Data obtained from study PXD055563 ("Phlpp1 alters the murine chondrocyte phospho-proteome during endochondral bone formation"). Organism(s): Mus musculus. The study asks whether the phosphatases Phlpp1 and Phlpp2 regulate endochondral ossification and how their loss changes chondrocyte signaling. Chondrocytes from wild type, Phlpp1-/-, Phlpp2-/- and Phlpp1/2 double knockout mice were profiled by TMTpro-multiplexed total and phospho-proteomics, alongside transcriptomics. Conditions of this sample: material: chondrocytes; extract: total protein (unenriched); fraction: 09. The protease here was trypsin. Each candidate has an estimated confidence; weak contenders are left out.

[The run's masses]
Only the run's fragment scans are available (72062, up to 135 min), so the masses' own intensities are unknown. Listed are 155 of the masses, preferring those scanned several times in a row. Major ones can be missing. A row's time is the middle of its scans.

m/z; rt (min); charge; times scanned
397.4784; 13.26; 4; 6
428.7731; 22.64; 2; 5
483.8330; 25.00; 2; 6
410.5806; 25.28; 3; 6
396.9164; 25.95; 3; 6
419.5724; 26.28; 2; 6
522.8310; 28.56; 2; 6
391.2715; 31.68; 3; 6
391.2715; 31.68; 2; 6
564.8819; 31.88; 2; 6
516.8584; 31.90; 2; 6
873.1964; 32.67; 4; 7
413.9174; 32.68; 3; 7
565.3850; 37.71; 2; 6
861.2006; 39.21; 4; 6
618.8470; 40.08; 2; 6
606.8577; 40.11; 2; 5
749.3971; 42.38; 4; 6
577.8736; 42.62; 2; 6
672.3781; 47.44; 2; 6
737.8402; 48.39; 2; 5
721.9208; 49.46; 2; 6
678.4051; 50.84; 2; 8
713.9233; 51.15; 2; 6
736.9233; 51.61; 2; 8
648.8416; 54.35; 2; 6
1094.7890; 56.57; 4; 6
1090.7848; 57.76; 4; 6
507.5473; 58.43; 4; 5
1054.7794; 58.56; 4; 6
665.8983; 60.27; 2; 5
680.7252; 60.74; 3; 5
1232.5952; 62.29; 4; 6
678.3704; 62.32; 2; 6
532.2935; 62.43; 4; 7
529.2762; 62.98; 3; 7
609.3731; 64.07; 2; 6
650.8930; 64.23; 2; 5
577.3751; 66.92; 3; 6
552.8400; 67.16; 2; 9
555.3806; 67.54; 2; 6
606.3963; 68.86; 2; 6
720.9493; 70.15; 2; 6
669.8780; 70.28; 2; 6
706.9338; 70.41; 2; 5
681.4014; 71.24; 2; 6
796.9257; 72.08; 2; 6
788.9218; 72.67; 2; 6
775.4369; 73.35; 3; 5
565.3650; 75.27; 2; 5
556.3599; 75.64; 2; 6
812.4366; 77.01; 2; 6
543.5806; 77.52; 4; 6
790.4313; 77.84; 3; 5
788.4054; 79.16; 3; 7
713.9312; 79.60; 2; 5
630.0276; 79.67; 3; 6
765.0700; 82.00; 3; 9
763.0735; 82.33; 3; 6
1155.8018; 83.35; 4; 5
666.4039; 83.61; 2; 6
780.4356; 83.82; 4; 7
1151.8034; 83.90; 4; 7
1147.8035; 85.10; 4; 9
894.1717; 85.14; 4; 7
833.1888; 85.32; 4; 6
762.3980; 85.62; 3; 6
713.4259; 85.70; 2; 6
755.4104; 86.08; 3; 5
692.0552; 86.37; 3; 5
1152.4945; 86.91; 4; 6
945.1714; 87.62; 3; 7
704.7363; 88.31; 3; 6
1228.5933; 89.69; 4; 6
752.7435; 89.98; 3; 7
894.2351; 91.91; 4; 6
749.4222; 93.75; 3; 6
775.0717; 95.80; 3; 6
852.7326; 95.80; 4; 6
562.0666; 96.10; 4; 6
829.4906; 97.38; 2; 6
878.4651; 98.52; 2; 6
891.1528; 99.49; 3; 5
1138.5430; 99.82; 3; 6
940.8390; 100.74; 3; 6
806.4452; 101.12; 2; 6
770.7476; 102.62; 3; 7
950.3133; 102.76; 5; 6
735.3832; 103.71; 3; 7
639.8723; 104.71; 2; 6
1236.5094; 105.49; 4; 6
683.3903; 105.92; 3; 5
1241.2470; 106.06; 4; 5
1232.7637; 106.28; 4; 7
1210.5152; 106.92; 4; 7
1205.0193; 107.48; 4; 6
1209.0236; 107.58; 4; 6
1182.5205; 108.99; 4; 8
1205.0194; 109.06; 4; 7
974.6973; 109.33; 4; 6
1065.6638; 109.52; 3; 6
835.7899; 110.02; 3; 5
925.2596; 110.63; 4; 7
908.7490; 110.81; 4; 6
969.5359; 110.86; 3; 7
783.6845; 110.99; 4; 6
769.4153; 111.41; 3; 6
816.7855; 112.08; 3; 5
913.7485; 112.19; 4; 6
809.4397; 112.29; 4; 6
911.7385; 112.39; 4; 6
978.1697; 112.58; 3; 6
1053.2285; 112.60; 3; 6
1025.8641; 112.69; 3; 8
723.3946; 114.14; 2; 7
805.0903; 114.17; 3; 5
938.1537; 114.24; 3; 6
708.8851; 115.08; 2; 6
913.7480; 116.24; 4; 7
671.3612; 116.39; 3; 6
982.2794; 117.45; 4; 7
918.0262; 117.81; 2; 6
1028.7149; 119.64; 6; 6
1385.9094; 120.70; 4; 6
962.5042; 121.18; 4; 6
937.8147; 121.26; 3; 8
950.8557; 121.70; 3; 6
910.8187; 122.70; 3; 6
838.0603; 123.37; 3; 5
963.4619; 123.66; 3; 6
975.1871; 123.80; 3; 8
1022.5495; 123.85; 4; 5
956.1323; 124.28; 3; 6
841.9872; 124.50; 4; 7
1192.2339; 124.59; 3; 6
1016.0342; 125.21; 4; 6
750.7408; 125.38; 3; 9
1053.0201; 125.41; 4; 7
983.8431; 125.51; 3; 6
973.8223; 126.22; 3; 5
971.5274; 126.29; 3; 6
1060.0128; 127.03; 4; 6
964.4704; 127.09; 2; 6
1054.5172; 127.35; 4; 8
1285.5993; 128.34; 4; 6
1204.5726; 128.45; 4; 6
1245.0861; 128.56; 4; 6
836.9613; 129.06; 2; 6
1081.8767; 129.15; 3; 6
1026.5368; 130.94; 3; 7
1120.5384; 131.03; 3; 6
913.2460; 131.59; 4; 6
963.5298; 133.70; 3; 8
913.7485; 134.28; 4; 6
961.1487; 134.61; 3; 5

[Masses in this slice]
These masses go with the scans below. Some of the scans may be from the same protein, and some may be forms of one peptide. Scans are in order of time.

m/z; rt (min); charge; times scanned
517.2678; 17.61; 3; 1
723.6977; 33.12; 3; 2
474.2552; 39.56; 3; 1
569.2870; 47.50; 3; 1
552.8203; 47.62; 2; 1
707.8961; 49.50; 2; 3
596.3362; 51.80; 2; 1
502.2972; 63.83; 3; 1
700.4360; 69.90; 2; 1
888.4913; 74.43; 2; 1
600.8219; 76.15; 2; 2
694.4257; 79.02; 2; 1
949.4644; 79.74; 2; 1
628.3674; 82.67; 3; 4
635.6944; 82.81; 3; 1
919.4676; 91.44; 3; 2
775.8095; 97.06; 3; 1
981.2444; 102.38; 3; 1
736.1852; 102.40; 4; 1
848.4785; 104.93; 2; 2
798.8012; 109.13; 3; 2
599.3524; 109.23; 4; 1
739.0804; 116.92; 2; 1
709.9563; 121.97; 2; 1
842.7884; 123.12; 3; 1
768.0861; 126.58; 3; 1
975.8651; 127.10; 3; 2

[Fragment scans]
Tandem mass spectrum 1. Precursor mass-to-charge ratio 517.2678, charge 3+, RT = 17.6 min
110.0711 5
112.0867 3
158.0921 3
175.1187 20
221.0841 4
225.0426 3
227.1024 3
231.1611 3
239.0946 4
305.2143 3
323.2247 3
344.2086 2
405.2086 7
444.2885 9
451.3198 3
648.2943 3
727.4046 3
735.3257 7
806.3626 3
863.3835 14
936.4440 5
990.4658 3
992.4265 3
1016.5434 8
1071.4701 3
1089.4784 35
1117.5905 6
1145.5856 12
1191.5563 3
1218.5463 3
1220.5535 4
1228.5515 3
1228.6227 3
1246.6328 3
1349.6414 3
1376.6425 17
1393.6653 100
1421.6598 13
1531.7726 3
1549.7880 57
Annotation: 175.1187 = y1, 405.2086 = y3, 648.2943 = y5, 735.3257 = y6, 806.3626 = y7, 863.3835 = y8, 992.4265 = y9, 1089.4784 = y10, 231.1611 = b1²⁺, 344.2086 = b3²⁺, 1016.5434 = b7, 1145.5856 = b8, 1246.6328 = b9, 158.0921 = y1-NH3, 1071.4701 = y10-H2O, 727.4046 = b4-NH3, 1228.6227 = b9-H2O, 1117.5905 = a8, 1549.7880 = p, 112.0867 = immonium R-NH3, 305.2143 = tag ion
Peptide: (+304.21)-RPEGASNETER
Certainty: 0.99
Alternative assignments: nothing close
Protein: Peroxisomal membrane protein PEX14 (Pex14, Q9R0A0)

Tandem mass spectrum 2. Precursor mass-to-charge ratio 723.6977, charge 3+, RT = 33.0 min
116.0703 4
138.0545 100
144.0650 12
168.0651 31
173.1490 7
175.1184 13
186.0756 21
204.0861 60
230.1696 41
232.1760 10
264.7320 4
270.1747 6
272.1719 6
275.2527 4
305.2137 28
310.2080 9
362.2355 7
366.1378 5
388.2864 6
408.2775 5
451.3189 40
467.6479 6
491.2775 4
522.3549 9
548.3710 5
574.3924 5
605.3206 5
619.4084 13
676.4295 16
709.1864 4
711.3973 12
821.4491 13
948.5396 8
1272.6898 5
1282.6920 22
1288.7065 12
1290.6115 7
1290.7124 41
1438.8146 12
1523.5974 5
Annotation: 451.3189 = y1, 522.3549 = y2, 619.4084 = y3, 310.2080 = y3²⁺, 676.4295 = y4, 948.5396 = y7, 362.2355 = b1, 491.2775 = b2, 605.3206 = b3, 138.0545 = ox HexNAc fragment, 144.0650 = ox HexNAc fragment, 168.0651 = ox HexNAc-2H2O, 186.0756 = ox HexNAc-H2O, 204.0861 = ox HexNAc, 366.1378 = ox HexHexNAc, 821.4491 = Y1²⁺, 1438.8146 = Y0, 305.2137 = tag ion
Peptide: (+304.21)-GEN(+730.26)GTGPAK(+304.21)
Certainty: 0.90
Alternative assignments: nothing close
Protein: NHL repeat-containing protein 3 (Nhlrc3, Q8CCH2)

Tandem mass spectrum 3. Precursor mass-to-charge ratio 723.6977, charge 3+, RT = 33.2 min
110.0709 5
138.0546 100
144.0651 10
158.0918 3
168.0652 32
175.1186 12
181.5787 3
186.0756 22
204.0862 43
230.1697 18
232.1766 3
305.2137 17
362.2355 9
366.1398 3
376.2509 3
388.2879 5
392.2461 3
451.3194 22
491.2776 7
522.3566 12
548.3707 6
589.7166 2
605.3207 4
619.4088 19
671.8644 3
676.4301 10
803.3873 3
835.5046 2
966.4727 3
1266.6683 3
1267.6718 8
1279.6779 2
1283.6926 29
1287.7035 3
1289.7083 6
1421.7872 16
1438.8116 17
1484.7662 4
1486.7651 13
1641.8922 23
Annotation: 451.3194 = y1, 522.3566 = y2, 619.4088 = y3, 676.4301 = y4, 362.2355 = b1, 491.2776 = b2, 605.3207 = b3, 803.3873 = b6-NH3, 138.0546 = ox HexNAc fragment, 144.0651 = ox HexNAc fragment, 168.0652 = ox HexNAc-2H2O, 186.0756 = ox HexNAc-H2O, 204.0862 = ox HexNAc, 366.1398 = ox HexHexNAc, 1438.8116 = Y0, 1641.8922 = Y1, 305.2137 = tag ion
Peptide: (+304.21)-GEN(+730.26)GTGPAK(+304.21)
Certainty: 0.90
Alternative assignments: nothing close
Protein: NHL repeat-containing protein 3 (Nhlrc3, Q8CCH2)

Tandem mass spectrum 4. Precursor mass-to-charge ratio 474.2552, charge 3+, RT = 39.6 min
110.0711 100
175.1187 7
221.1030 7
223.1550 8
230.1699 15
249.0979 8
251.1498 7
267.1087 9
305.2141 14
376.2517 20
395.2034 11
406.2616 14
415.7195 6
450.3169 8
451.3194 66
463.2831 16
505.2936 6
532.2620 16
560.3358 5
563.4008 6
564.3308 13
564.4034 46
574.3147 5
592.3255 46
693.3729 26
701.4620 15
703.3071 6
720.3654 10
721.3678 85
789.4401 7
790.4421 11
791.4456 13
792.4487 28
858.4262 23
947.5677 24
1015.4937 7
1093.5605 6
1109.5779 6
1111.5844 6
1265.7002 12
Annotation: 175.1187 = y1, 395.2034 = y3, 532.2620 = y4, 1015.4937 = y9, 406.2616 = b1, 560.3358 = b3, 110.0711 = immonium H, 305.2141 = tag ion
Peptide: (+304.21)-TPGESLHGYR
Certainty: 0.99
Alternative assignments: nothing close
Protein: Transmembrane protein 214 (Tmem214, Q8BM55)
Apparently also in the isolation window: (+304.21)-ASEEHLK(+304.21) [z=3] - 451.3194 = y1, 463.2831 = b2, 564.4034 = y2, 592.3255 = b3, 701.4620 = y3, 721.3678 = b4, 858.4262 = b5

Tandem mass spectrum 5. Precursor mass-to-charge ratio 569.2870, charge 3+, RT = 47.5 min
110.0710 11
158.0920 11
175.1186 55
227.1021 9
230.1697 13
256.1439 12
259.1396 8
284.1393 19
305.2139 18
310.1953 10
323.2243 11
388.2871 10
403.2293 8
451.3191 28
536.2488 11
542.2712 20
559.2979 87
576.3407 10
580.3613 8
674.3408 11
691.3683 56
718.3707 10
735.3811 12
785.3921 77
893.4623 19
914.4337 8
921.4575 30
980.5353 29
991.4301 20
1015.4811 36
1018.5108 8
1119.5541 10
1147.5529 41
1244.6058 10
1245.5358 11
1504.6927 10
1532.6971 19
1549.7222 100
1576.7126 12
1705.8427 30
Annotation: 175.1186 = y1, 559.2979 = y4, 785.3921 = y6, 914.4337 = y7, 1015.4811 = y8, 1245.5358 = y10, 576.3407 = b2, 691.3683 = b3, 921.4575 = b5, 1018.5108 = b6, 1147.5529 = b7, 1244.6058 = b8, 158.0920 = y1-NH3, 259.1396 = y2-NH3, 542.2712 = y4-NH3, 674.3408 = b3-NH3, 893.4623 = a5, 1119.5541 = a7, 1705.8427 = p, 227.1021 = internal EP, 256.1439 = internal PW-CO, 284.1393 = internal PW, 305.2139 = tag ion
Peptide: (+304.21)-RDDTEPEPWTR
Certainty: 0.99
Alternative assignments: nothing close
Protein: E3 ubiquitin-protein ligase UHRF1 (Uhrf1, Q8VDF2)

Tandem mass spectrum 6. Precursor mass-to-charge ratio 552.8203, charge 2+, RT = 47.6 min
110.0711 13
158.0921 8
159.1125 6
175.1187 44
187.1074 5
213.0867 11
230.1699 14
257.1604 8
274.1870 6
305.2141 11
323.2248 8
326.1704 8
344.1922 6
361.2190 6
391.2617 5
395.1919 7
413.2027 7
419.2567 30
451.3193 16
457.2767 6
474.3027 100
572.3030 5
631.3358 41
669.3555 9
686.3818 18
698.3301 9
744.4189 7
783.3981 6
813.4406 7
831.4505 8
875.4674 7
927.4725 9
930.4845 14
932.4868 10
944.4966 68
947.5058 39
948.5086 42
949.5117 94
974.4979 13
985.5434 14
Annotation: 175.1187 = y1, 274.1870 = y2, 361.2190 = y3, 474.3027 = y4, 686.3818 = y6, 419.2567 = b1, 631.3358 = b3, 744.4189 = b4, 831.4505 = b5, 158.0921 = y1-NH3, 257.1604 = y2-NH3, 344.1922 = y3-NH3, 457.2767 = y4-NH3, 572.3030 = y5-NH3, 669.3555 = y6-NH3, 813.4406 = b5-H2O, 391.2617 = a1, 159.1125 = internal SV-CO, 187.1074 = internal SV, 213.0867 = internal PD, 326.1704 = internal PDL, 413.2027 = internal PDLS, 305.2141 = tag ion
Peptide: (+304.21)-NPDLSVR
Certainty: 0.99
Alternative assignments: nothing close
Protein: Actin-histidine N-methyltransferase (Setd3, Q91WC0)

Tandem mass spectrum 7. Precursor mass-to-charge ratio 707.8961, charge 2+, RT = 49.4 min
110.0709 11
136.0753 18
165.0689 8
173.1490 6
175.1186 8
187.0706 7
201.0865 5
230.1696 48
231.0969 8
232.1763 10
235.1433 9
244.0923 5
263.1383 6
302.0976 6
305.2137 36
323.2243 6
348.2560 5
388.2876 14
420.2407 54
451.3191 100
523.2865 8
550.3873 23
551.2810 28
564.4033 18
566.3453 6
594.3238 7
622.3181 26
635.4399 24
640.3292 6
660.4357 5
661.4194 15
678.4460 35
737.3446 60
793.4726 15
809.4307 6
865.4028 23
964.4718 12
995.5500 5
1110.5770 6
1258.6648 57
Annotation: 451.3191 = y1, 550.3873 = y2, 678.4460 = y3, 793.4726 = y4, 995.5500 = y6, 420.2407 = b1, 551.2810 = b2, 622.3181 = b3, 737.3446 = b4, 865.4028 = b5, 964.4718 = b6, 660.4357 = y3-H2O, 661.4194 = y3-NH3, 523.2865 = a2, 594.3238 = a3, 187.0706 = internal AN(+0.98), 244.0923 = internal N(+0.98)Q, 305.2137 = tag ion
Peptide: (+304.21)-DMAN(+0.98)QVK(+304.21)
Certainty: 0.99
Alternative assignments: nothing close
Protein: Parkinson disease protein 7 homolog (Park7, Q99LX0)

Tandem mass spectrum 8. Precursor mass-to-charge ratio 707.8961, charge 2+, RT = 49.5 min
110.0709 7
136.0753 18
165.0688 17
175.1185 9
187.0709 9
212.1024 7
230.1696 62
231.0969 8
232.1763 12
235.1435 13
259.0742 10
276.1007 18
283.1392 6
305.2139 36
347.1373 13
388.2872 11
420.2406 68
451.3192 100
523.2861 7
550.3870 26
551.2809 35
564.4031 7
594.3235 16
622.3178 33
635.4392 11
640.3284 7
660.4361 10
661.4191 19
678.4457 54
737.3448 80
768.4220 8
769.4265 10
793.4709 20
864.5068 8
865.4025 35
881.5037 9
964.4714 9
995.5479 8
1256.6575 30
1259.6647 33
Same precursor as scan 7 and at about the same time. Shared peaks include that scan's b4, b5, b6, y1, y2, y3, y4 and y6.
Annotation: 451.3192 = y1, 550.3870 = y2, 678.4457 = y3, 793.4709 = y4, 864.5068 = y5, 995.5479 = y6, 420.2406 = b1, 551.2809 = b2, 622.3178 = b3, 737.3448 = b4, 865.4025 = b5, 964.4714 = b6, 660.4361 = y3-H2O, 661.4191 = y3-NH3, 523.2861 = a2, 594.3235 = a3, 187.0709 = internal AN(+0.98), 305.2139 = tag ion
Peptide: (+304.21)-DMAN(+0.98)QVK(+304.21)
Certainty: 0.99
Alternative assignments: nothing close
Protein: Parkinson disease protein 7 homolog (Park7, Q99LX0)

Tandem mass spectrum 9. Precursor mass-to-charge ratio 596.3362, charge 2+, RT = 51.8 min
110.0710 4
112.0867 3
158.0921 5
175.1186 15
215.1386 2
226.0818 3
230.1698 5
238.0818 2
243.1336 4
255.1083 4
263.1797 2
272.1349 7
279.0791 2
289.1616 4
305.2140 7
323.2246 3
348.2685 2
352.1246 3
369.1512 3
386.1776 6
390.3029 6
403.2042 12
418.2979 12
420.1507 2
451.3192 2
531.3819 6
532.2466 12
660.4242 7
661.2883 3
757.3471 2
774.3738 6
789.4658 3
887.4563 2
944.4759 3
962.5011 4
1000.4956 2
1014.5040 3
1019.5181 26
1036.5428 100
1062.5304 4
Annotation: 175.1186 = y1, 289.1616 = y2, 403.2042 = y3, 532.2466 = y4, 661.2883 = y5, 774.3738 = y6, 418.2979 = b1, 531.3819 = b2, 660.4242 = b3, 789.4658 = b4, 158.0921 = y1-NH3, 272.1349 = y2-NH3, 386.1776 = y3-NH3, 757.3471 = y6-NH3, 390.3029 = a1, 112.0867 = immonium R-NH3, 305.2140 = tag ion
Peptide: (+304.21)-ILEENNR
Certainty: 0.99
Alternative assignments: nothing close
Protein: Arginine and glutamate-rich protein 1 (Arglu1, Q3UL36)

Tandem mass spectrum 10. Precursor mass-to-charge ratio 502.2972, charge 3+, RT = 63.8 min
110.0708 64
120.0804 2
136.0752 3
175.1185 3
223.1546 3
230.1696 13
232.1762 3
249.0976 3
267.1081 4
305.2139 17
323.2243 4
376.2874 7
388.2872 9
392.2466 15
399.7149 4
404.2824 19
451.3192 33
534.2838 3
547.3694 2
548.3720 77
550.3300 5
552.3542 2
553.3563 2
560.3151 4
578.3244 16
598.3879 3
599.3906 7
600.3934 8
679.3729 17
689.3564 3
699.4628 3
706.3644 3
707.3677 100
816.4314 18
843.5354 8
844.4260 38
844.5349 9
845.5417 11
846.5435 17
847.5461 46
Annotation: 451.3192 = y1, 548.3720 = y2, 392.2466 = b1, 578.3244 = b2, 707.3677 = b3, 844.4260 = b4, 560.3151 = b2-H2O, 689.3564 = b3-H2O, 550.3300 = a2, 679.3729 = a3, 816.4314 = a4, 249.0976 = internal EH-H2O, 267.1081 = internal EH, 110.0708 = immonium H, 305.2139 = tag ion
Peptide: (+304.21)-SWEHIPK(+304.21)
Certainty: 0.99
Alternative assignments: nothing close
Protein: Transmembrane protein 214 (Tmem214, Q8BM55)

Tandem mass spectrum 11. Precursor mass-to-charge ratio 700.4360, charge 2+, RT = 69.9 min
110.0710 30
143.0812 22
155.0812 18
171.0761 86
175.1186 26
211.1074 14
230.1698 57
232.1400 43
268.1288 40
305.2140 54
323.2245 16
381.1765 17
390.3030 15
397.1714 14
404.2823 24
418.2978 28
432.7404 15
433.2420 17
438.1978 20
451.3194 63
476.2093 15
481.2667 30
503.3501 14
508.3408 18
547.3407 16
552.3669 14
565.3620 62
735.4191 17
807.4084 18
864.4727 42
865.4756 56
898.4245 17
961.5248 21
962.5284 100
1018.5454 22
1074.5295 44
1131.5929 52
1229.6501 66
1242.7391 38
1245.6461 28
Annotation: 451.3194 = y1, 552.3669 = y2, 418.2978 = b1, 547.3407 = b2, 735.4191 = b4, 390.3030 = a1, 305.2140 = tag ion
Peptide: (+304.21)-IESTLTK(+304.21)
Certainty: 0.85
Alternative assignments: nothing close
Protein: Transient receptor potential cation channel subfamily M member 7 (Trpm7, Q923J1) (or a close relative)

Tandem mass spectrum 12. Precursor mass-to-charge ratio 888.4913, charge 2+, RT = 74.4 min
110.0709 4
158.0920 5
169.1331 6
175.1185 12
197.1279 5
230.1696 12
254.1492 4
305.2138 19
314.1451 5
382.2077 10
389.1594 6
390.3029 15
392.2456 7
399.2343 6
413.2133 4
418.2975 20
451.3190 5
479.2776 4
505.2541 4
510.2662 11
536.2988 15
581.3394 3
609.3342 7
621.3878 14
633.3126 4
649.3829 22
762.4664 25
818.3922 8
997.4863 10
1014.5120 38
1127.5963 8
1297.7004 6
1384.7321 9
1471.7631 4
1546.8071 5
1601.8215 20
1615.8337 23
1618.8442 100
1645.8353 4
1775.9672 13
Annotation: 175.1185 = y1, 505.2541 = y4, 633.3126 = y5, 818.3922 = y7, 1014.5120 = y9, 1127.5963 = y10, 1297.7004 = y12, 1384.7321 = y13, 392.2456 = b1, 479.2776 = b2, 536.2988 = b3, 649.3829 = b4, 762.4664 = b5, 158.0920 = y1-NH3, 389.1594 = y3-NH3, 997.4863 = y9-NH3, 621.3878 = a4, 1775.9672 = p, 254.1492 = internal PVG, 314.1451 = internal GQQ, 382.2077 = internal PVGQ, 413.2133 = internal VGQQ, 510.2662 = internal PVGQQ, 609.3342 = internal PVGQQV, 305.2138 = tag ion
Peptide: (+304.21)-SSGLLPVGQQVC(+57.02)AR
Certainty: 0.99
Alternative assignments: nothing close
Protein: Transmembrane protein 214 (Tmem214, Q8BM55)

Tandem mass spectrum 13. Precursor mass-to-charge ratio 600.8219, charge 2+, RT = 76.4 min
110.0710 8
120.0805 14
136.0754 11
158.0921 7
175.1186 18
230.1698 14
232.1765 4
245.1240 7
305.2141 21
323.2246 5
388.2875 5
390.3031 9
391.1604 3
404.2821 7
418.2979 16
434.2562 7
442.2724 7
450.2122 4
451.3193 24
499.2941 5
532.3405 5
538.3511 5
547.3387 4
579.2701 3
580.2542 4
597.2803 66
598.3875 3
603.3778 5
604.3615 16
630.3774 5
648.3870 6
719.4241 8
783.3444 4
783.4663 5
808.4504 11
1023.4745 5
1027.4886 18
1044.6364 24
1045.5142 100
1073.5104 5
Annotation: 175.1186 = y1, 450.2122 = y4, 597.2803 = y5, 783.3444 = y7, 418.2979 = b1, 604.3615 = b3, 808.4504 = b5, 158.0921 = y1-NH3, 245.1240 = y2-NH3, 579.2701 = y5-H2O, 580.2542 = y5-NH3, 390.3031 = a1, 391.1604 = internal ADFG, 120.0805 = immonium F, 305.2141 = tag ion
Peptide: (+304.21)-IADFGMSR
Certainty: 0.99
Alternative assignments: nothing close
Protein: Discoidin domain-containing receptor 2 (Ddr2, Q62371) (or a close relative)

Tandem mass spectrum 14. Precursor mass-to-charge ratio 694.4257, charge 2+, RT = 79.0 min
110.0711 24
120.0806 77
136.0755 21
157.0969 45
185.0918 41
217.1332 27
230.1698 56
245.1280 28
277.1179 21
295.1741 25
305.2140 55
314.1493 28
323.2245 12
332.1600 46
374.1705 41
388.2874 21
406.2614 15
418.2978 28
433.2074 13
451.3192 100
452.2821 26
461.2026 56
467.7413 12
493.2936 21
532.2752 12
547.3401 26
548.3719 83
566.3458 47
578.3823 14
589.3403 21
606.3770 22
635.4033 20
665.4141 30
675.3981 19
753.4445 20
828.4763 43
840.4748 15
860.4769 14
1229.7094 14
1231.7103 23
Annotation: 451.3192 = y1, 548.3719 = y2, 635.4033 = y3, 406.2614 = b1, 493.2936 = b2, 606.3770 = b3, 753.4445 = b4, 840.4748 = b5, 578.3823 = a3, 314.1493 = internal FSP-H2O, 332.1600 = internal FSP, 120.0806 = immonium F, 305.2140 = tag ion
Peptide: (+304.21)-TSLFSPK(+304.21)
Certainty: 0.99
Alternative assignments: nothing close
Protein: Nucleoporin NDC1 (Ndc1, Q8VCB1)

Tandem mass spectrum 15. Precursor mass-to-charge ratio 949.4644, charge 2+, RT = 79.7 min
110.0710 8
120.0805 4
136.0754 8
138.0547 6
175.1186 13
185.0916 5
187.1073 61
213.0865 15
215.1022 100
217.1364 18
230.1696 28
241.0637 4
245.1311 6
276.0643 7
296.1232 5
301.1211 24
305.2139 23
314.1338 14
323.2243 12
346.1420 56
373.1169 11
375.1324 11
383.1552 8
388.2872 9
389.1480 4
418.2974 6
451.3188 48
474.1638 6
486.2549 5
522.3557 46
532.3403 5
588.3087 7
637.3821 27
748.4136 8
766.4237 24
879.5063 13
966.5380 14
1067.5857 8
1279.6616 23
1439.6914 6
Annotation: 451.3188 = y1, 522.3557 = y2, 637.3821 = y3, 766.4237 = y4, 879.5063 = y5, 966.5380 = y6, 1067.5857 = y7, 1279.6616 = y9, 1439.6914 = y10, 215.1022 = b2, 346.1420 = b3, 748.4136 = y4-H2O, 187.1073 = a2, 185.0916 = internal PD-CO, 213.0865 = internal PD, 217.1364 = internal MI-CO, 245.1311 = internal MI, 296.1232 = internal PDT-H2O, 314.1338 = internal PDT, 373.1169 = internal C(+57.02)PD, 474.1638 = internal C(+57.02)PDT, 305.2139 = tag ion
Peptide: DVMIC(+57.02)PDTSLEDAK(+304.21)
Certainty: 0.99
Alternative assignments: nothing close
Protein: Parkinson disease protein 7 homolog (Park7, Q99LX0)

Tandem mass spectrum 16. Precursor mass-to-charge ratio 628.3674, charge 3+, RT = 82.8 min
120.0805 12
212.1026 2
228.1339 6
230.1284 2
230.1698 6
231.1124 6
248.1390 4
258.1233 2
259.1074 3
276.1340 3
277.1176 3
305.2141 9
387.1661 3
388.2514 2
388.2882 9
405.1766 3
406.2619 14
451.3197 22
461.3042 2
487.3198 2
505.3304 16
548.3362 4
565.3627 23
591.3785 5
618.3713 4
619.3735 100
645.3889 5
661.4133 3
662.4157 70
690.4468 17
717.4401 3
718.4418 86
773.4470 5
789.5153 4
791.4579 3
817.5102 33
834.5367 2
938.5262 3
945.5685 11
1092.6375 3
Annotation: 451.3197 = y1, 565.3627 = y2, 662.4157 = y3, 791.4579 = y4, 938.5262 = y5, 406.2619 = b1, 505.3304 = b2, 619.3735 = b3, 718.4418 = b4, 817.5102 = b5, 945.5685 = b6, 1092.6375 = b7, 548.3362 = y2-NH3, 645.3889 = y3-NH3, 773.4470 = y4-H2O, 487.3198 = b2-H2O, 591.3785 = a3, 690.4468 = a4, 789.5153 = a5, 212.1026 = internal PN, 228.1339 = internal VQ, 248.1390 = internal QF-CO, 259.1074 = internal FE-H2O, 276.1340 = internal QF, 277.1176 = internal FE, 387.1661 = internal QFE-H2O, 405.1766 = internal QFE, 120.0805 = immonium F, 305.2141 = tag ion
Peptide: (+304.21)-TVNVVQFEPNK(+304.21)
Certainty: 0.99
Alternative assignments: nothing close
Protein: Glycine--tRNA ligase (Gars1, Q9CZD3)

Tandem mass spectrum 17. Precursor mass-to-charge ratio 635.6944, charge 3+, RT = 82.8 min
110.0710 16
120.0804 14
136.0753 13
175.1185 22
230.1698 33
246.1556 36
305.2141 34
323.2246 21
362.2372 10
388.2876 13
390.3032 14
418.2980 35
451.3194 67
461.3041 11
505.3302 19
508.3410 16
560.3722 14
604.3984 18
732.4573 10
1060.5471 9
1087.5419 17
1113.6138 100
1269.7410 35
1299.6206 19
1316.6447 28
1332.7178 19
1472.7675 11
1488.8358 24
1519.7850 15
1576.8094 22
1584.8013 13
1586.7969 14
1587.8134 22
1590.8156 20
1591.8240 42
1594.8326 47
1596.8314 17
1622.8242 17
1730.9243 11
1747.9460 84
Annotation: none made
Peptide: unidentified

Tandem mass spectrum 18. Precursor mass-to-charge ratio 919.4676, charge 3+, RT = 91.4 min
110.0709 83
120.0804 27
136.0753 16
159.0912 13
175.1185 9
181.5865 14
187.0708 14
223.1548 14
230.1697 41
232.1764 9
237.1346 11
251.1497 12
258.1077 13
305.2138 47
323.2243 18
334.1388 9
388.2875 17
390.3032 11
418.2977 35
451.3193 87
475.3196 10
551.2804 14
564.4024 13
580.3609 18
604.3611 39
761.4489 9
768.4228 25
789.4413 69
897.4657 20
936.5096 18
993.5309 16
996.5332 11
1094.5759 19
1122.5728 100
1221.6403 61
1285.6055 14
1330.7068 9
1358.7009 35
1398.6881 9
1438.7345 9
Annotation: 451.3193 = y1, 580.3609 = y2, 768.4228 = y4, 897.4657 = y5, 996.5332 = y6, 1285.6055 = y8, 1398.6881 = y9, 418.2977 = b1, 475.3196 = b2, 604.3611 = b3, 789.4413 = b5, 936.5096 = b6, 993.5309 = b7, 1122.5728 = b8, 1221.6403 = b9, 1358.7009 = b10, 390.3032 = a1, 761.4489 = a5, 1094.5759 = a8, 1330.7068 = a10, 187.0708 = internal GE, 223.1548 = internal HL-CO, 237.1346 = internal VH, 251.1497 = internal HL, 334.1388 = internal FGE, 110.0709 = immonium H, 120.0804 = immonium F, 305.2138 = tag ion
Peptide: (+304.21)-LGEGQFGEVHLC(+57.02)EVEGMEK(+304.21)
Certainty: 0.99
Alternative assignments: nothing close
Protein: Discoidin domain-containing receptor 2 (Ddr2, Q62371)

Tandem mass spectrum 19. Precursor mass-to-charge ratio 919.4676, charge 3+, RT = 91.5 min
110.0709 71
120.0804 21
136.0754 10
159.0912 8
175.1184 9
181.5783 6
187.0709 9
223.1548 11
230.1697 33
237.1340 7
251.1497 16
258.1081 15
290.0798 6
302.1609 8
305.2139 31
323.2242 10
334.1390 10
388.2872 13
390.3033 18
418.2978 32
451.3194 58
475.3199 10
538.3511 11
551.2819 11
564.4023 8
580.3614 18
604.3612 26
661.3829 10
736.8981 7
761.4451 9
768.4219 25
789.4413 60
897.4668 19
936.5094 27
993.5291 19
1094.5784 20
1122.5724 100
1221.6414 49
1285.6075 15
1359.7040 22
Same precursor as scan 18 and at about the same time. Recurring here: that scan's b7, b8, b9, y1, y2, y4, y5 and y8.
Annotation: 451.3194 = y1, 580.3614 = y2, 768.4219 = y4, 897.4668 = y5, 1285.6075 = y8, 418.2978 = b1, 475.3199 = b2, 604.3612 = b3, 661.3829 = b4, 789.4413 = b5, 936.5094 = b6, 993.5291 = b7, 1122.5724 = b8, 1221.6414 = b9, 390.3033 = a1, 761.4451 = a5, 1094.5784 = a8, 187.0709 = internal GE, 223.1548 = internal HL-CO, 237.1340 = internal VH, 251.1497 = internal HL, 290.0798 = internal C(+57.02)E, 334.1390 = internal FGE, 110.0709 = immonium H, 120.0804 = immonium F, 305.2139 = tag ion
Peptide: (+304.21)-LGEGQFGEVHLC(+57.02)EVEGMEK(+304.21)
Certainty: 0.99
Alternative assignments: nothing close
Protein: Discoidin domain-containing receptor 2 (Ddr2, Q62371)

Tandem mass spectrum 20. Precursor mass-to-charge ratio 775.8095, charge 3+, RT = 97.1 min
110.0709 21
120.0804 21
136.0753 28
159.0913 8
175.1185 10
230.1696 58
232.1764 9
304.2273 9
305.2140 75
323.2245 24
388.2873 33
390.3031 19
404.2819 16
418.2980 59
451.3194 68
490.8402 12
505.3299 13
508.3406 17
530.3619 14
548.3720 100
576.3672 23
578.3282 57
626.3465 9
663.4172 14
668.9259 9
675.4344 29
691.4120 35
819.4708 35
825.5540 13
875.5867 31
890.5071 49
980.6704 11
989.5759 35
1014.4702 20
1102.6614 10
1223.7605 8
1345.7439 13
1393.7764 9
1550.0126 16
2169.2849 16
Annotation: 451.3194 = y1, 548.3720 = y2, 980.6704 = y3, 490.8402 = y3²⁺, 1223.7605 = y5, 668.9259 = y6²⁺, 418.2980 = b1, 578.3282 = b2, 691.4120 = b3, 819.4708 = b4, 890.5071 = b5, 989.5759 = b6, 1102.6614 = b7, 1345.7439 = b9, 530.3619 = y2-H2O, 390.3031 = a1, 663.4172 = a3, 305.2140 = tag ion
Peptide: (+304.21)-IC(+57.02)IQAVLQDK(+304.21)PK(+304.21)
Certainty: 0.99
Alternative assignments: nothing close
Protein: Transmembrane protein 214 (Tmem214, Q8BM55)

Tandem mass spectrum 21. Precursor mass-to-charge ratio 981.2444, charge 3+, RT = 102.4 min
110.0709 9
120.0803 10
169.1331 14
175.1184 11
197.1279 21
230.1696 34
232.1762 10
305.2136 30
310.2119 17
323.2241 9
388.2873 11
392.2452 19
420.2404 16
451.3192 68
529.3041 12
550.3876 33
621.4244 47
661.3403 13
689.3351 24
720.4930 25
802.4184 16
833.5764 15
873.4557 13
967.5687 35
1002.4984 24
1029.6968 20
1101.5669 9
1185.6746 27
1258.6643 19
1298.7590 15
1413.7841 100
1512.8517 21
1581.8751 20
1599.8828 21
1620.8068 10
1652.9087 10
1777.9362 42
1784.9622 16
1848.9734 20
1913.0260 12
Annotation: 451.3192 = y1, 550.3876 = y2, 621.4244 = y3, 720.4930 = y4, 833.5764 = y5, 1029.6968 = y7, 420.2404 = b1, 967.5687 = b3, 1185.6746 = b5, 1298.7590 = b6, 1413.7841 = b7, 1512.8517 = b8, 1599.8828 = b9, 1784.9622 = b11, 1913.0260 = b12, 1581.8751 = b9-H2O, 1652.9087 = b10-H2O, 392.2452 = a1, 169.1331 = internal PV-CO, 197.1279 = internal PV, 310.2119 = internal PVL, 120.0803 = immonium F, 305.2136 = tag ion
Peptide: (+304.21)-DK(+304.21)DFALDVSANQPVLVAVK(+304.21)
Certainty: 0.99
Alternative assignments: nothing close
Protein: Discoidin domain-containing receptor 2 (Ddr2, Q62371)
Apparently also in the isolation window: (+304.21)-SHC(+57.02)IAEVEK(+304.21)DAIPENLPPLTADFAEDK(+304.21) [z=4] - 529.3041 = b2, 689.3351 = b3, 802.4184 = b4, 873.4557 = b5, 1002.4984 = b6, 1101.5669 = b7, 1777.9362 = b10, 1848.9734 = b11

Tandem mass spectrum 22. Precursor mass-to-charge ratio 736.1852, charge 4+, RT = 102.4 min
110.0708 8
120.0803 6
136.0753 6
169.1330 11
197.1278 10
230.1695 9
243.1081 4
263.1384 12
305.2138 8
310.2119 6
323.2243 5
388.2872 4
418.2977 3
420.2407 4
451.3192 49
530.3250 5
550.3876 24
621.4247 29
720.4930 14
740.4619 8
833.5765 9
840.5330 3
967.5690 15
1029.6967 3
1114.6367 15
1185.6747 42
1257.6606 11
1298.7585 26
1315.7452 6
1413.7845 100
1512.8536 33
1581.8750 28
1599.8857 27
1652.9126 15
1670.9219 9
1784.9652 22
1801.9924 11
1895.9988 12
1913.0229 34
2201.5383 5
The same neutral mass as scan 21, in a different charge state and at about the same time. The peaks in common include that scan's b11, b12, y1, y2, y3, y4, y5 and y7.
Annotation: 451.3192 = y1, 550.3876 = y2, 621.4247 = y3, 720.4930 = y4, 833.5765 = y5, 1029.6967 = y7, 420.2407 = b1, 967.5690 = b3, 1114.6367 = b4, 1185.6747 = b5, 1298.7585 = b6, 1413.7845 = b7, 1512.8536 = b8, 1599.8857 = b9, 1670.9219 = b10, 1784.9652 = b11, 1913.0229 = b12, 1581.8750 = b9-H2O, 1652.9126 = b10-H2O, 1895.9988 = b12-NH3, 169.1330 = internal PV-CO, 197.1278 = internal PV, 243.1081 = internal NQ, 310.2119 = internal PVL, 120.0803 = immonium F, 305.2138 = tag ion
Peptide: (+304.21)-DK(+304.21)DFALDVSANQPVLVAVK(+304.21)
Certainty: 0.99
Alternative assignments: nothing close
Protein: Discoidin domain-containing receptor 2 (Ddr2, Q62371)

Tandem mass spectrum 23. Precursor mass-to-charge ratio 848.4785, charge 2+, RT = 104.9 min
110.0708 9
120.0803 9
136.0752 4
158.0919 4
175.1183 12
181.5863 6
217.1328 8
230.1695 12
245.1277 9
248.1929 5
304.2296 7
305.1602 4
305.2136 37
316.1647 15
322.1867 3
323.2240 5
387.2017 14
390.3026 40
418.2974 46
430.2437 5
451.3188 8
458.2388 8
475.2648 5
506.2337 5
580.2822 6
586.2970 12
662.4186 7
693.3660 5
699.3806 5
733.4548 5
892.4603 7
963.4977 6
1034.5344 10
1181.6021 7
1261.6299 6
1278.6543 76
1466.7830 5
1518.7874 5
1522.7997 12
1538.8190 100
Annotation: 175.1183 = y1, 322.1867 = y2, 580.2822 = y5, 693.3660 = y6, 892.4603 = y8, 963.4977 = y9, 1034.5344 = y10, 1181.6021 = y11, 1278.6543 = y12, 418.2974 = b1, 662.4186 = b3, 733.4548 = b4, 158.0919 = y1-NH3, 305.1602 = y2-NH3, 506.2337 = y4-NH3, 1261.6299 = y12-NH3, 390.3026 = a1, 217.1328 = internal PF-CO, 245.1277 = internal PF, 316.1647 = internal PFA, 387.2017 = internal PFAA, 458.2388 = internal PFAAA, 586.2970 = internal PFAAAQ, 120.0803 = immonium F, 305.2136 = tag ion
Peptide: (+304.21)-LPFAAAQIGNSFR
Certainty: 0.99
Alternative assignments: nothing close
Protein: Glycine--tRNA ligase (Gars1, Q9CZD3)

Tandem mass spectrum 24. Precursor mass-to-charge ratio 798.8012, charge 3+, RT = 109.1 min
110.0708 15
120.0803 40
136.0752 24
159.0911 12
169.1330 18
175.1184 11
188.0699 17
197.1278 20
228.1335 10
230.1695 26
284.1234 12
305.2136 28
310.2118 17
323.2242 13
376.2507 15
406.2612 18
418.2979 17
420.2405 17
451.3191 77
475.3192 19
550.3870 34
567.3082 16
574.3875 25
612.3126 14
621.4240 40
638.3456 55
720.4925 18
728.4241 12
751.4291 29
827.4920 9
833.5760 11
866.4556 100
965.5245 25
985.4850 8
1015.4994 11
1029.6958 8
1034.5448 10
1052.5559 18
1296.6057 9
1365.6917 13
Compared with scan 21, the neutral mass is about 547.33 Da lighter. The peaks in common include scan 21's b1, y1, y2, y3, y4, y5 and y7. Shifted by that mass: scan 21's b5 to 638.3456 (b3 here), b6 to 751.4291 (b4 here), b7 to 866.4556 (b5 here), b8 to 965.5245 (b6 here), b9 to 1052.5559 (b7 here).
Annotation: 451.3191 = y1, 550.3870 = y2, 621.4240 = y3, 720.4925 = y4, 833.5760 = y5, 1029.6958 = y7, 420.2405 = b1, 567.3082 = b2, 638.3456 = b3, 751.4291 = b4, 866.4556 = b5, 965.5245 = b6, 1052.5559 = b7, 1365.6917 = b10, 1034.5448 = b7-H2O, 169.1330 = internal PV-CO, 197.1278 = internal PV, 310.2118 = internal PVL, 120.0803 = immonium F, 305.2136 = tag ion
Peptide: (+304.21)-DFALDVSANQPVLVAVK(+304.21)
Certainty: 0.99
Alternative assignments: nothing close
Protein: Discoidin domain-containing receptor 2 (Ddr2, Q62371)

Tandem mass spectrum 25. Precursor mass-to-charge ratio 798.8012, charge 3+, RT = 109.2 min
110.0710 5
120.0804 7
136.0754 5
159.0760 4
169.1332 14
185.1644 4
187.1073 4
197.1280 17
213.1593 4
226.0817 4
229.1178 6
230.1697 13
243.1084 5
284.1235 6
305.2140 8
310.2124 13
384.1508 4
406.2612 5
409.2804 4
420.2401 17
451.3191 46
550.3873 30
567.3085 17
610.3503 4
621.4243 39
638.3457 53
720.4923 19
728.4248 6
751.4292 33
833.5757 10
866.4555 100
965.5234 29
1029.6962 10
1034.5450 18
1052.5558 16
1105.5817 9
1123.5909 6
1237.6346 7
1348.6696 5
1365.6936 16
The same precursor as scan 24 and at about the same time. Recurring here: scan 24's b7, b10, y1, y2, y3, y4, y5 and y7.
Annotation: 451.3191 = y1, 550.3873 = y2, 621.4243 = y3, 720.4923 = y4, 833.5757 = y5, 1029.6962 = y7, 420.2401 = b1, 567.3085 = b2, 638.3457 = b3, 751.4292 = b4, 866.4555 = b5, 965.5234 = b6, 1052.5558 = b7, 1123.5909 = b8, 1237.6346 = b9, 1365.6936 = b10, 1034.5450 = b7-H2O, 1105.5817 = b8-H2O, 1348.6696 = b10-NH3, 610.3503 = a3, 159.0760 = internal SA, 169.1332 = internal PV-CO, 185.1644 = internal VL-CO, 187.1073 = internal VS, 197.1280 = internal PV, 213.1593 = internal VL, 229.1178 = internal LD, 243.1084 = internal NQ, 310.2124 = internal PVL, 409.2804 = internal PVLV, 120.0804 = immonium F, 305.2140 = tag ion
Peptide: (+304.21)-DFALDVSANQPVLVAVK(+304.21)
Certainty: 0.99
Alternative assignments: nothing close
Protein: Discoidin domain-containing receptor 2 (Ddr2, Q62371)

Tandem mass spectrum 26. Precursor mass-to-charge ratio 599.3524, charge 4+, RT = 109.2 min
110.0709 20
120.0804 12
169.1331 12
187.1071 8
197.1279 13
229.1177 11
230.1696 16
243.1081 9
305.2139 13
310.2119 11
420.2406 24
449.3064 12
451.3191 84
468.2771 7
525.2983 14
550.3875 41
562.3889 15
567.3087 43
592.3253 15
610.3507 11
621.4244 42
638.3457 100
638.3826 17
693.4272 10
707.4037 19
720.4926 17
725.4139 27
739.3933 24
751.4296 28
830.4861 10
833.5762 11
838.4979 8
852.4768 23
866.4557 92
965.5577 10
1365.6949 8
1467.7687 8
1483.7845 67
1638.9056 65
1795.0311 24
The same neutral mass as scan 24, in a different charge state and at about the same time. The peaks in common include that scan's b4, b5, b10, y1, y2, y3, y4 and y5.
Annotation: 451.3191 = y1, 550.3875 = y2, 621.4244 = y3, 720.4926 = y4, 833.5762 = y5, 420.2406 = b1, 567.3087 = b2, 638.3457 = b3, 751.4296 = b4, 866.4557 = b5, 1365.6949 = b10, 610.3507 = a3, 169.1331 = internal PV-CO, 187.1071 = internal VS, 197.1279 = internal PV, 229.1177 = internal LD, 243.1081 = internal NQ, 310.2119 = internal PVL, 120.0804 = immonium F, 305.2139 = tag ion
Peptide: (+304.21)-DFALDVSANQPVLVAVK(+304.21)
Certainty: 0.99
Alternative assignments: nothing close
Protein: Discoidin domain-containing receptor 2 (Ddr2, Q62371)

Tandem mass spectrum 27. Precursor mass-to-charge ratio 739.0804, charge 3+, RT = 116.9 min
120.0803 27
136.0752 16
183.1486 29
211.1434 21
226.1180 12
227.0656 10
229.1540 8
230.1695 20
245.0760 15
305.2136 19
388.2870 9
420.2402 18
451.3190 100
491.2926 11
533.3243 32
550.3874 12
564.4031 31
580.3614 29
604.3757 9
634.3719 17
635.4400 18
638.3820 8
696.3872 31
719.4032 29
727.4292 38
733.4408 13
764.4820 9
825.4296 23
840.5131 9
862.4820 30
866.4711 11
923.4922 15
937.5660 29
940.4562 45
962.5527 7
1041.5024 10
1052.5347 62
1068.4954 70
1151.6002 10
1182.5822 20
Annotation: 451.3190 = y1, 564.4031 = y2, 635.4400 = y3, 764.4820 = y4, 491.2926 = b1, 604.3757 = b2, 719.4032 = b3, 866.4711 = b4, 923.4922 = b5, 1052.5347 = b6, 1151.6002 = b7, 120.0803 = immonium F, 305.2136 = tag ion
Peptide: (+304.21)-WLDFGEVATQEALK(+304.21)
Certainty: 0.99
Alternative assignments: nothing close
Protein: Abasic site processing protein HMCES (Hmces, Q8R1M0)

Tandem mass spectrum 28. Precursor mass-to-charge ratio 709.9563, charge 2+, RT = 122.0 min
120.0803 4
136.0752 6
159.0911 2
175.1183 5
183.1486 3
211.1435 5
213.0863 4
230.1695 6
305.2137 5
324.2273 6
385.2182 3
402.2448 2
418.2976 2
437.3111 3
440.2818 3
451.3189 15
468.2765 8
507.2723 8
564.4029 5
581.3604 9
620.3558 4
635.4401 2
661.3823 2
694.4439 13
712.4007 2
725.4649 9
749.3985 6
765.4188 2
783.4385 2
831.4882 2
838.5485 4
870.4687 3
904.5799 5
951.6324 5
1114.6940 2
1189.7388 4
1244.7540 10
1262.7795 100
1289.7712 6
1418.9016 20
Annotation: 175.1183 = y1, 402.2448 = y4, 725.4649 = y7, 838.5485 = y8, 951.6324 = y9, 468.2765 = b1, 581.3604 = b2, 694.4439 = b3, 904.5799 = b5, 385.2182 = y4-NH3, 440.2818 = a1, 1418.9016 = p, 324.2273 = internal LLP, 437.3111 = internal LLPL, 136.0752 = immonium Y, 305.2137 = tag ion
Peptide: (+304.21)-YLLPLILGGR
Certainty: 0.99
Alternative assignments: nothing close
Protein: Peroxisomal membrane protein PEX14 (Pex14, Q9R0A0)

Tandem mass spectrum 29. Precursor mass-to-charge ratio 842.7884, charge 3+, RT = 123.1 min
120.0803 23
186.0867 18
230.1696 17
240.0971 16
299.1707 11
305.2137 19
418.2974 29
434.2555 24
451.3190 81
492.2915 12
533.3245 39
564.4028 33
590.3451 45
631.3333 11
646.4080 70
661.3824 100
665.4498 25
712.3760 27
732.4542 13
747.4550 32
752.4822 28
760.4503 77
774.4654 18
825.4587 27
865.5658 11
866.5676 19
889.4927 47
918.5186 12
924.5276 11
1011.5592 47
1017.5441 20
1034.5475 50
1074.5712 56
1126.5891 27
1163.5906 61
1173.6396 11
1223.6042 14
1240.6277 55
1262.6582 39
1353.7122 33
Annotation: 492.2915 = y4, 712.3760 = y6, 825.4587 = y7, 924.5276 = y8, 1011.5592 = y9, 1126.5891 = y10, 1240.6277 = y11, 1353.7122 = y12, 418.2974 = b1, 590.3451 = b3, 661.3824 = b4, 760.4503 = b5, 889.4927 = b6, 1017.5441 = b7, 1074.5712 = b8, 1173.6396 = b9, 1223.6042 = y11-NH3, 732.4542 = a5, 186.0867 = internal QG, 120.0803 = immonium F, 305.2137 = tag ion
Peptide: (+304.21)-LGDAVEQGVINN(+0.98)SVLGYFIGR
Certainty: 0.98
Alternative assignments: nothing close
Protein: Glycine--tRNA ligase (Gars1, Q9CZD3)

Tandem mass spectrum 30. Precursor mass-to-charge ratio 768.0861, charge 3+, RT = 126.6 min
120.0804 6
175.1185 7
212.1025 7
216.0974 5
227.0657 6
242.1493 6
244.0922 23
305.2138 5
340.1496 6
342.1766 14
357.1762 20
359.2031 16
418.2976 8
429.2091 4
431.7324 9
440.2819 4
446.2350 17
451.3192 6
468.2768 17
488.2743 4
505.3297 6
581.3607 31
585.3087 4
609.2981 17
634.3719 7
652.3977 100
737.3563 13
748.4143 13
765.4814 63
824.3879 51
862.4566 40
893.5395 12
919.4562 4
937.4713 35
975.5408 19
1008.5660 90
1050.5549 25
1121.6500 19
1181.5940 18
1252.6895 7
Annotation: 175.1185 = y1, 359.2031 = y3, 446.2350 = y4, 609.2981 = y5, 737.3563 = y6, 824.3879 = y7, 937.4713 = y8, 1050.5549 = y9, 1181.5940 = y10, 468.2768 = b1, 581.3607 = b2, 652.3977 = b3, 765.4814 = b4, 893.5395 = b5, 1008.5660 = b6, 1121.6500 = b7, 1252.6895 = b8, 342.1766 = y3-NH3, 429.2091 = y4-NH3, 919.4562 = y8-H2O, 440.2819 = a1, 216.0974 = internal SQ, 242.1493 = internal LQ, 244.0922 = internal QD, 357.1762 = internal LQD, 305.2138 = tag ion
Peptide: (+304.21)-YLALQDLMLLSQYSPSR
Certainty: 0.99
Alternative assignments: nothing close
Protein: Nucleoporin NDC1 (Ndc1, Q8VCB1)

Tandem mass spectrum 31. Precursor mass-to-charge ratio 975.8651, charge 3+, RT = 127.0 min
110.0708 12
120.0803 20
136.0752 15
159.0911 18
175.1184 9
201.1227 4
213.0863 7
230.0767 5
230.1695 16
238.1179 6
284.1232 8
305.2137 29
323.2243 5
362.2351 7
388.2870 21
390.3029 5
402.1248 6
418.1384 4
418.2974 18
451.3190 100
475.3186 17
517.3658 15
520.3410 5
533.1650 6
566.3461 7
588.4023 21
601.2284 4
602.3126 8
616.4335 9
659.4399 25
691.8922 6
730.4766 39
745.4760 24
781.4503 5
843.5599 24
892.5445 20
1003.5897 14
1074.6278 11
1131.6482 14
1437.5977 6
Annotation: 451.3190 = y1, 602.3126 = y2, 362.2351 = b1, 475.3186 = b2, 588.4023 = b3, 659.4399 = b4, 730.4766 = b5, 843.5599 = b6, 1003.5897 = b7, 1074.6278 = b8, 1131.6482 = b9, 110.0708 = immonium H, 120.0803 = immonium F, 305.2137 = tag ion
Peptide: (+304.21)-GLIAAIC(+57.02)AGPTALLAHEVGFGC(+47.98)K(+304.21)
Certainty: 0.90
Alternative assignments: nothing close
Protein: Parkinson disease protein 7 homolog (Park7, Q99LX0)

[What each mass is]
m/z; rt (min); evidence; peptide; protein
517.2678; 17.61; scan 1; (+304.21)-RPEGASNETER; Pex14
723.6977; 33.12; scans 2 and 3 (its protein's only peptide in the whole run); (+304.21)-GEN(+730.26)GTGPAK(+304.21); Nhlrc3 (rests on one peptide)
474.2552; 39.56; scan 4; (+304.21)-TPGESLHGYR; Tmem214
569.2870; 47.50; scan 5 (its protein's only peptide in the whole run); (+304.21)-RDDTEPEPWTR; Uhrf1 (rests on one peptide)
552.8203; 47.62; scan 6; (+304.21)-NPDLSVR; Setd3
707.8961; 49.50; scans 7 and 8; (+304.21)-DMAN(+0.98)QVK(+304.21); Park7
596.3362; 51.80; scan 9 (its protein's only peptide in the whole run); (+304.21)-ILEENNR; Arglu1 (rests on one peptide)
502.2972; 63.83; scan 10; (+304.21)-SWEHIPK(+304.21); Tmem214
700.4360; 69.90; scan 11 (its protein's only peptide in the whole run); (+304.21)-IESTLTK(+304.21); Trpm7 (or a close relative) (rests on one peptide)
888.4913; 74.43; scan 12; (+304.21)-SSGLLPVGQQVC(+57.02)AR; Tmem214
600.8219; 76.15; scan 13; (+304.21)-IADFGMSR; Ddr2 (or a close relative)
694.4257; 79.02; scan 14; (+304.21)-TSLFSPK(+304.21); Ndc1
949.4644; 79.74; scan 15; DVMIC(+57.02)PDTSLEDAK(+304.21); Park7
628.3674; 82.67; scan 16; (+304.21)-TVNVVQFEPNK(+304.21); Gars1
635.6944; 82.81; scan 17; no label; -
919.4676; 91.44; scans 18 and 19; (+304.21)-LGEGQFGEVHLC(+57.02)EVEGMEK(+304.21); Ddr2
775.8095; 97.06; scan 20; (+304.21)-IC(+57.02)IQAVLQDK(+304.21)PK(+304.21); Tmem214
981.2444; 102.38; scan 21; (+304.21)-DK(+304.21)DFALDVSANQPVLVAVK(+304.21); Ddr2
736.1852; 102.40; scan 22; (+304.21)-DK(+304.21)DFALDVSANQPVLVAVK(+304.21); Ddr2
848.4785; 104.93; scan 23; (+304.21)-LPFAAAQIGNSFR; Gars1
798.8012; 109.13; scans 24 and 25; (+304.21)-DFALDVSANQPVLVAVK(+304.21); Ddr2
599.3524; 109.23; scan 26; (+304.21)-DFALDVSANQPVLVAVK(+304.21); Ddr2
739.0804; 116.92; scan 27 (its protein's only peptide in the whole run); (+304.21)-WLDFGEVATQEALK(+304.21); Hmces (rests on one peptide)
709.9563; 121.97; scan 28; (+304.21)-YLLPLILGGR; Pex14
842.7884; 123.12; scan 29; (+304.21)-LGDAVEQGVINN(+0.98)SVLGYFIGR; Gars1
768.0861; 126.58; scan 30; (+304.21)-YLALQDLMLLSQYSPSR; Ndc1
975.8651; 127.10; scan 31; (+304.21)-GLIAAIC(+57.02)AGPTALLAHEVGFGC(+47.98)K(+304.21); Park7

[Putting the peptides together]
- Scans 1 and 28: 2 peptides of Peroxisomal membrane protein PEX14 (Pex14, Q9R0A0). These scans cover residues 130-139 and 365-375 of its 376 residues.
- Scans 4, 10, 12 and 20: 4 peptides of Transmembrane protein 214 (Tmem214, Q8BM55). These scans cover residues 211-232, 424-430 and 518-531 of its 687 residues.
- Scans 7, 8, 15 and 31: 3 peptides of Parkinson disease protein 7 homolog (Park7, Q99LX0). These scans cover residues 49-62, 100-122 and 176-182 of its 189 residues.
- Scans 13, 18, 19, 21, 22, 24, 25 and 26: 4 peptides of Discoidin domain-containing receptor 2 (Ddr2, Q62371). These scans cover residues 569-587, 590-608 and 725-732 of its 854 residues. 1 of the peptides could also come from a close relative.
- Scans 14 and 30: 2 peptides of Nucleoporin NDC1 (Ndc1, Q8VCB1). These scans cover residues 330-346 and 430-436 of its 673 residues.
- Scans 16, 23 and 29: 3 peptides of Glycine--tRNA ligase (Gars1, Q9CZD3). These scans cover residues 309-321, 382-402 and 481-491 of its 729 residues.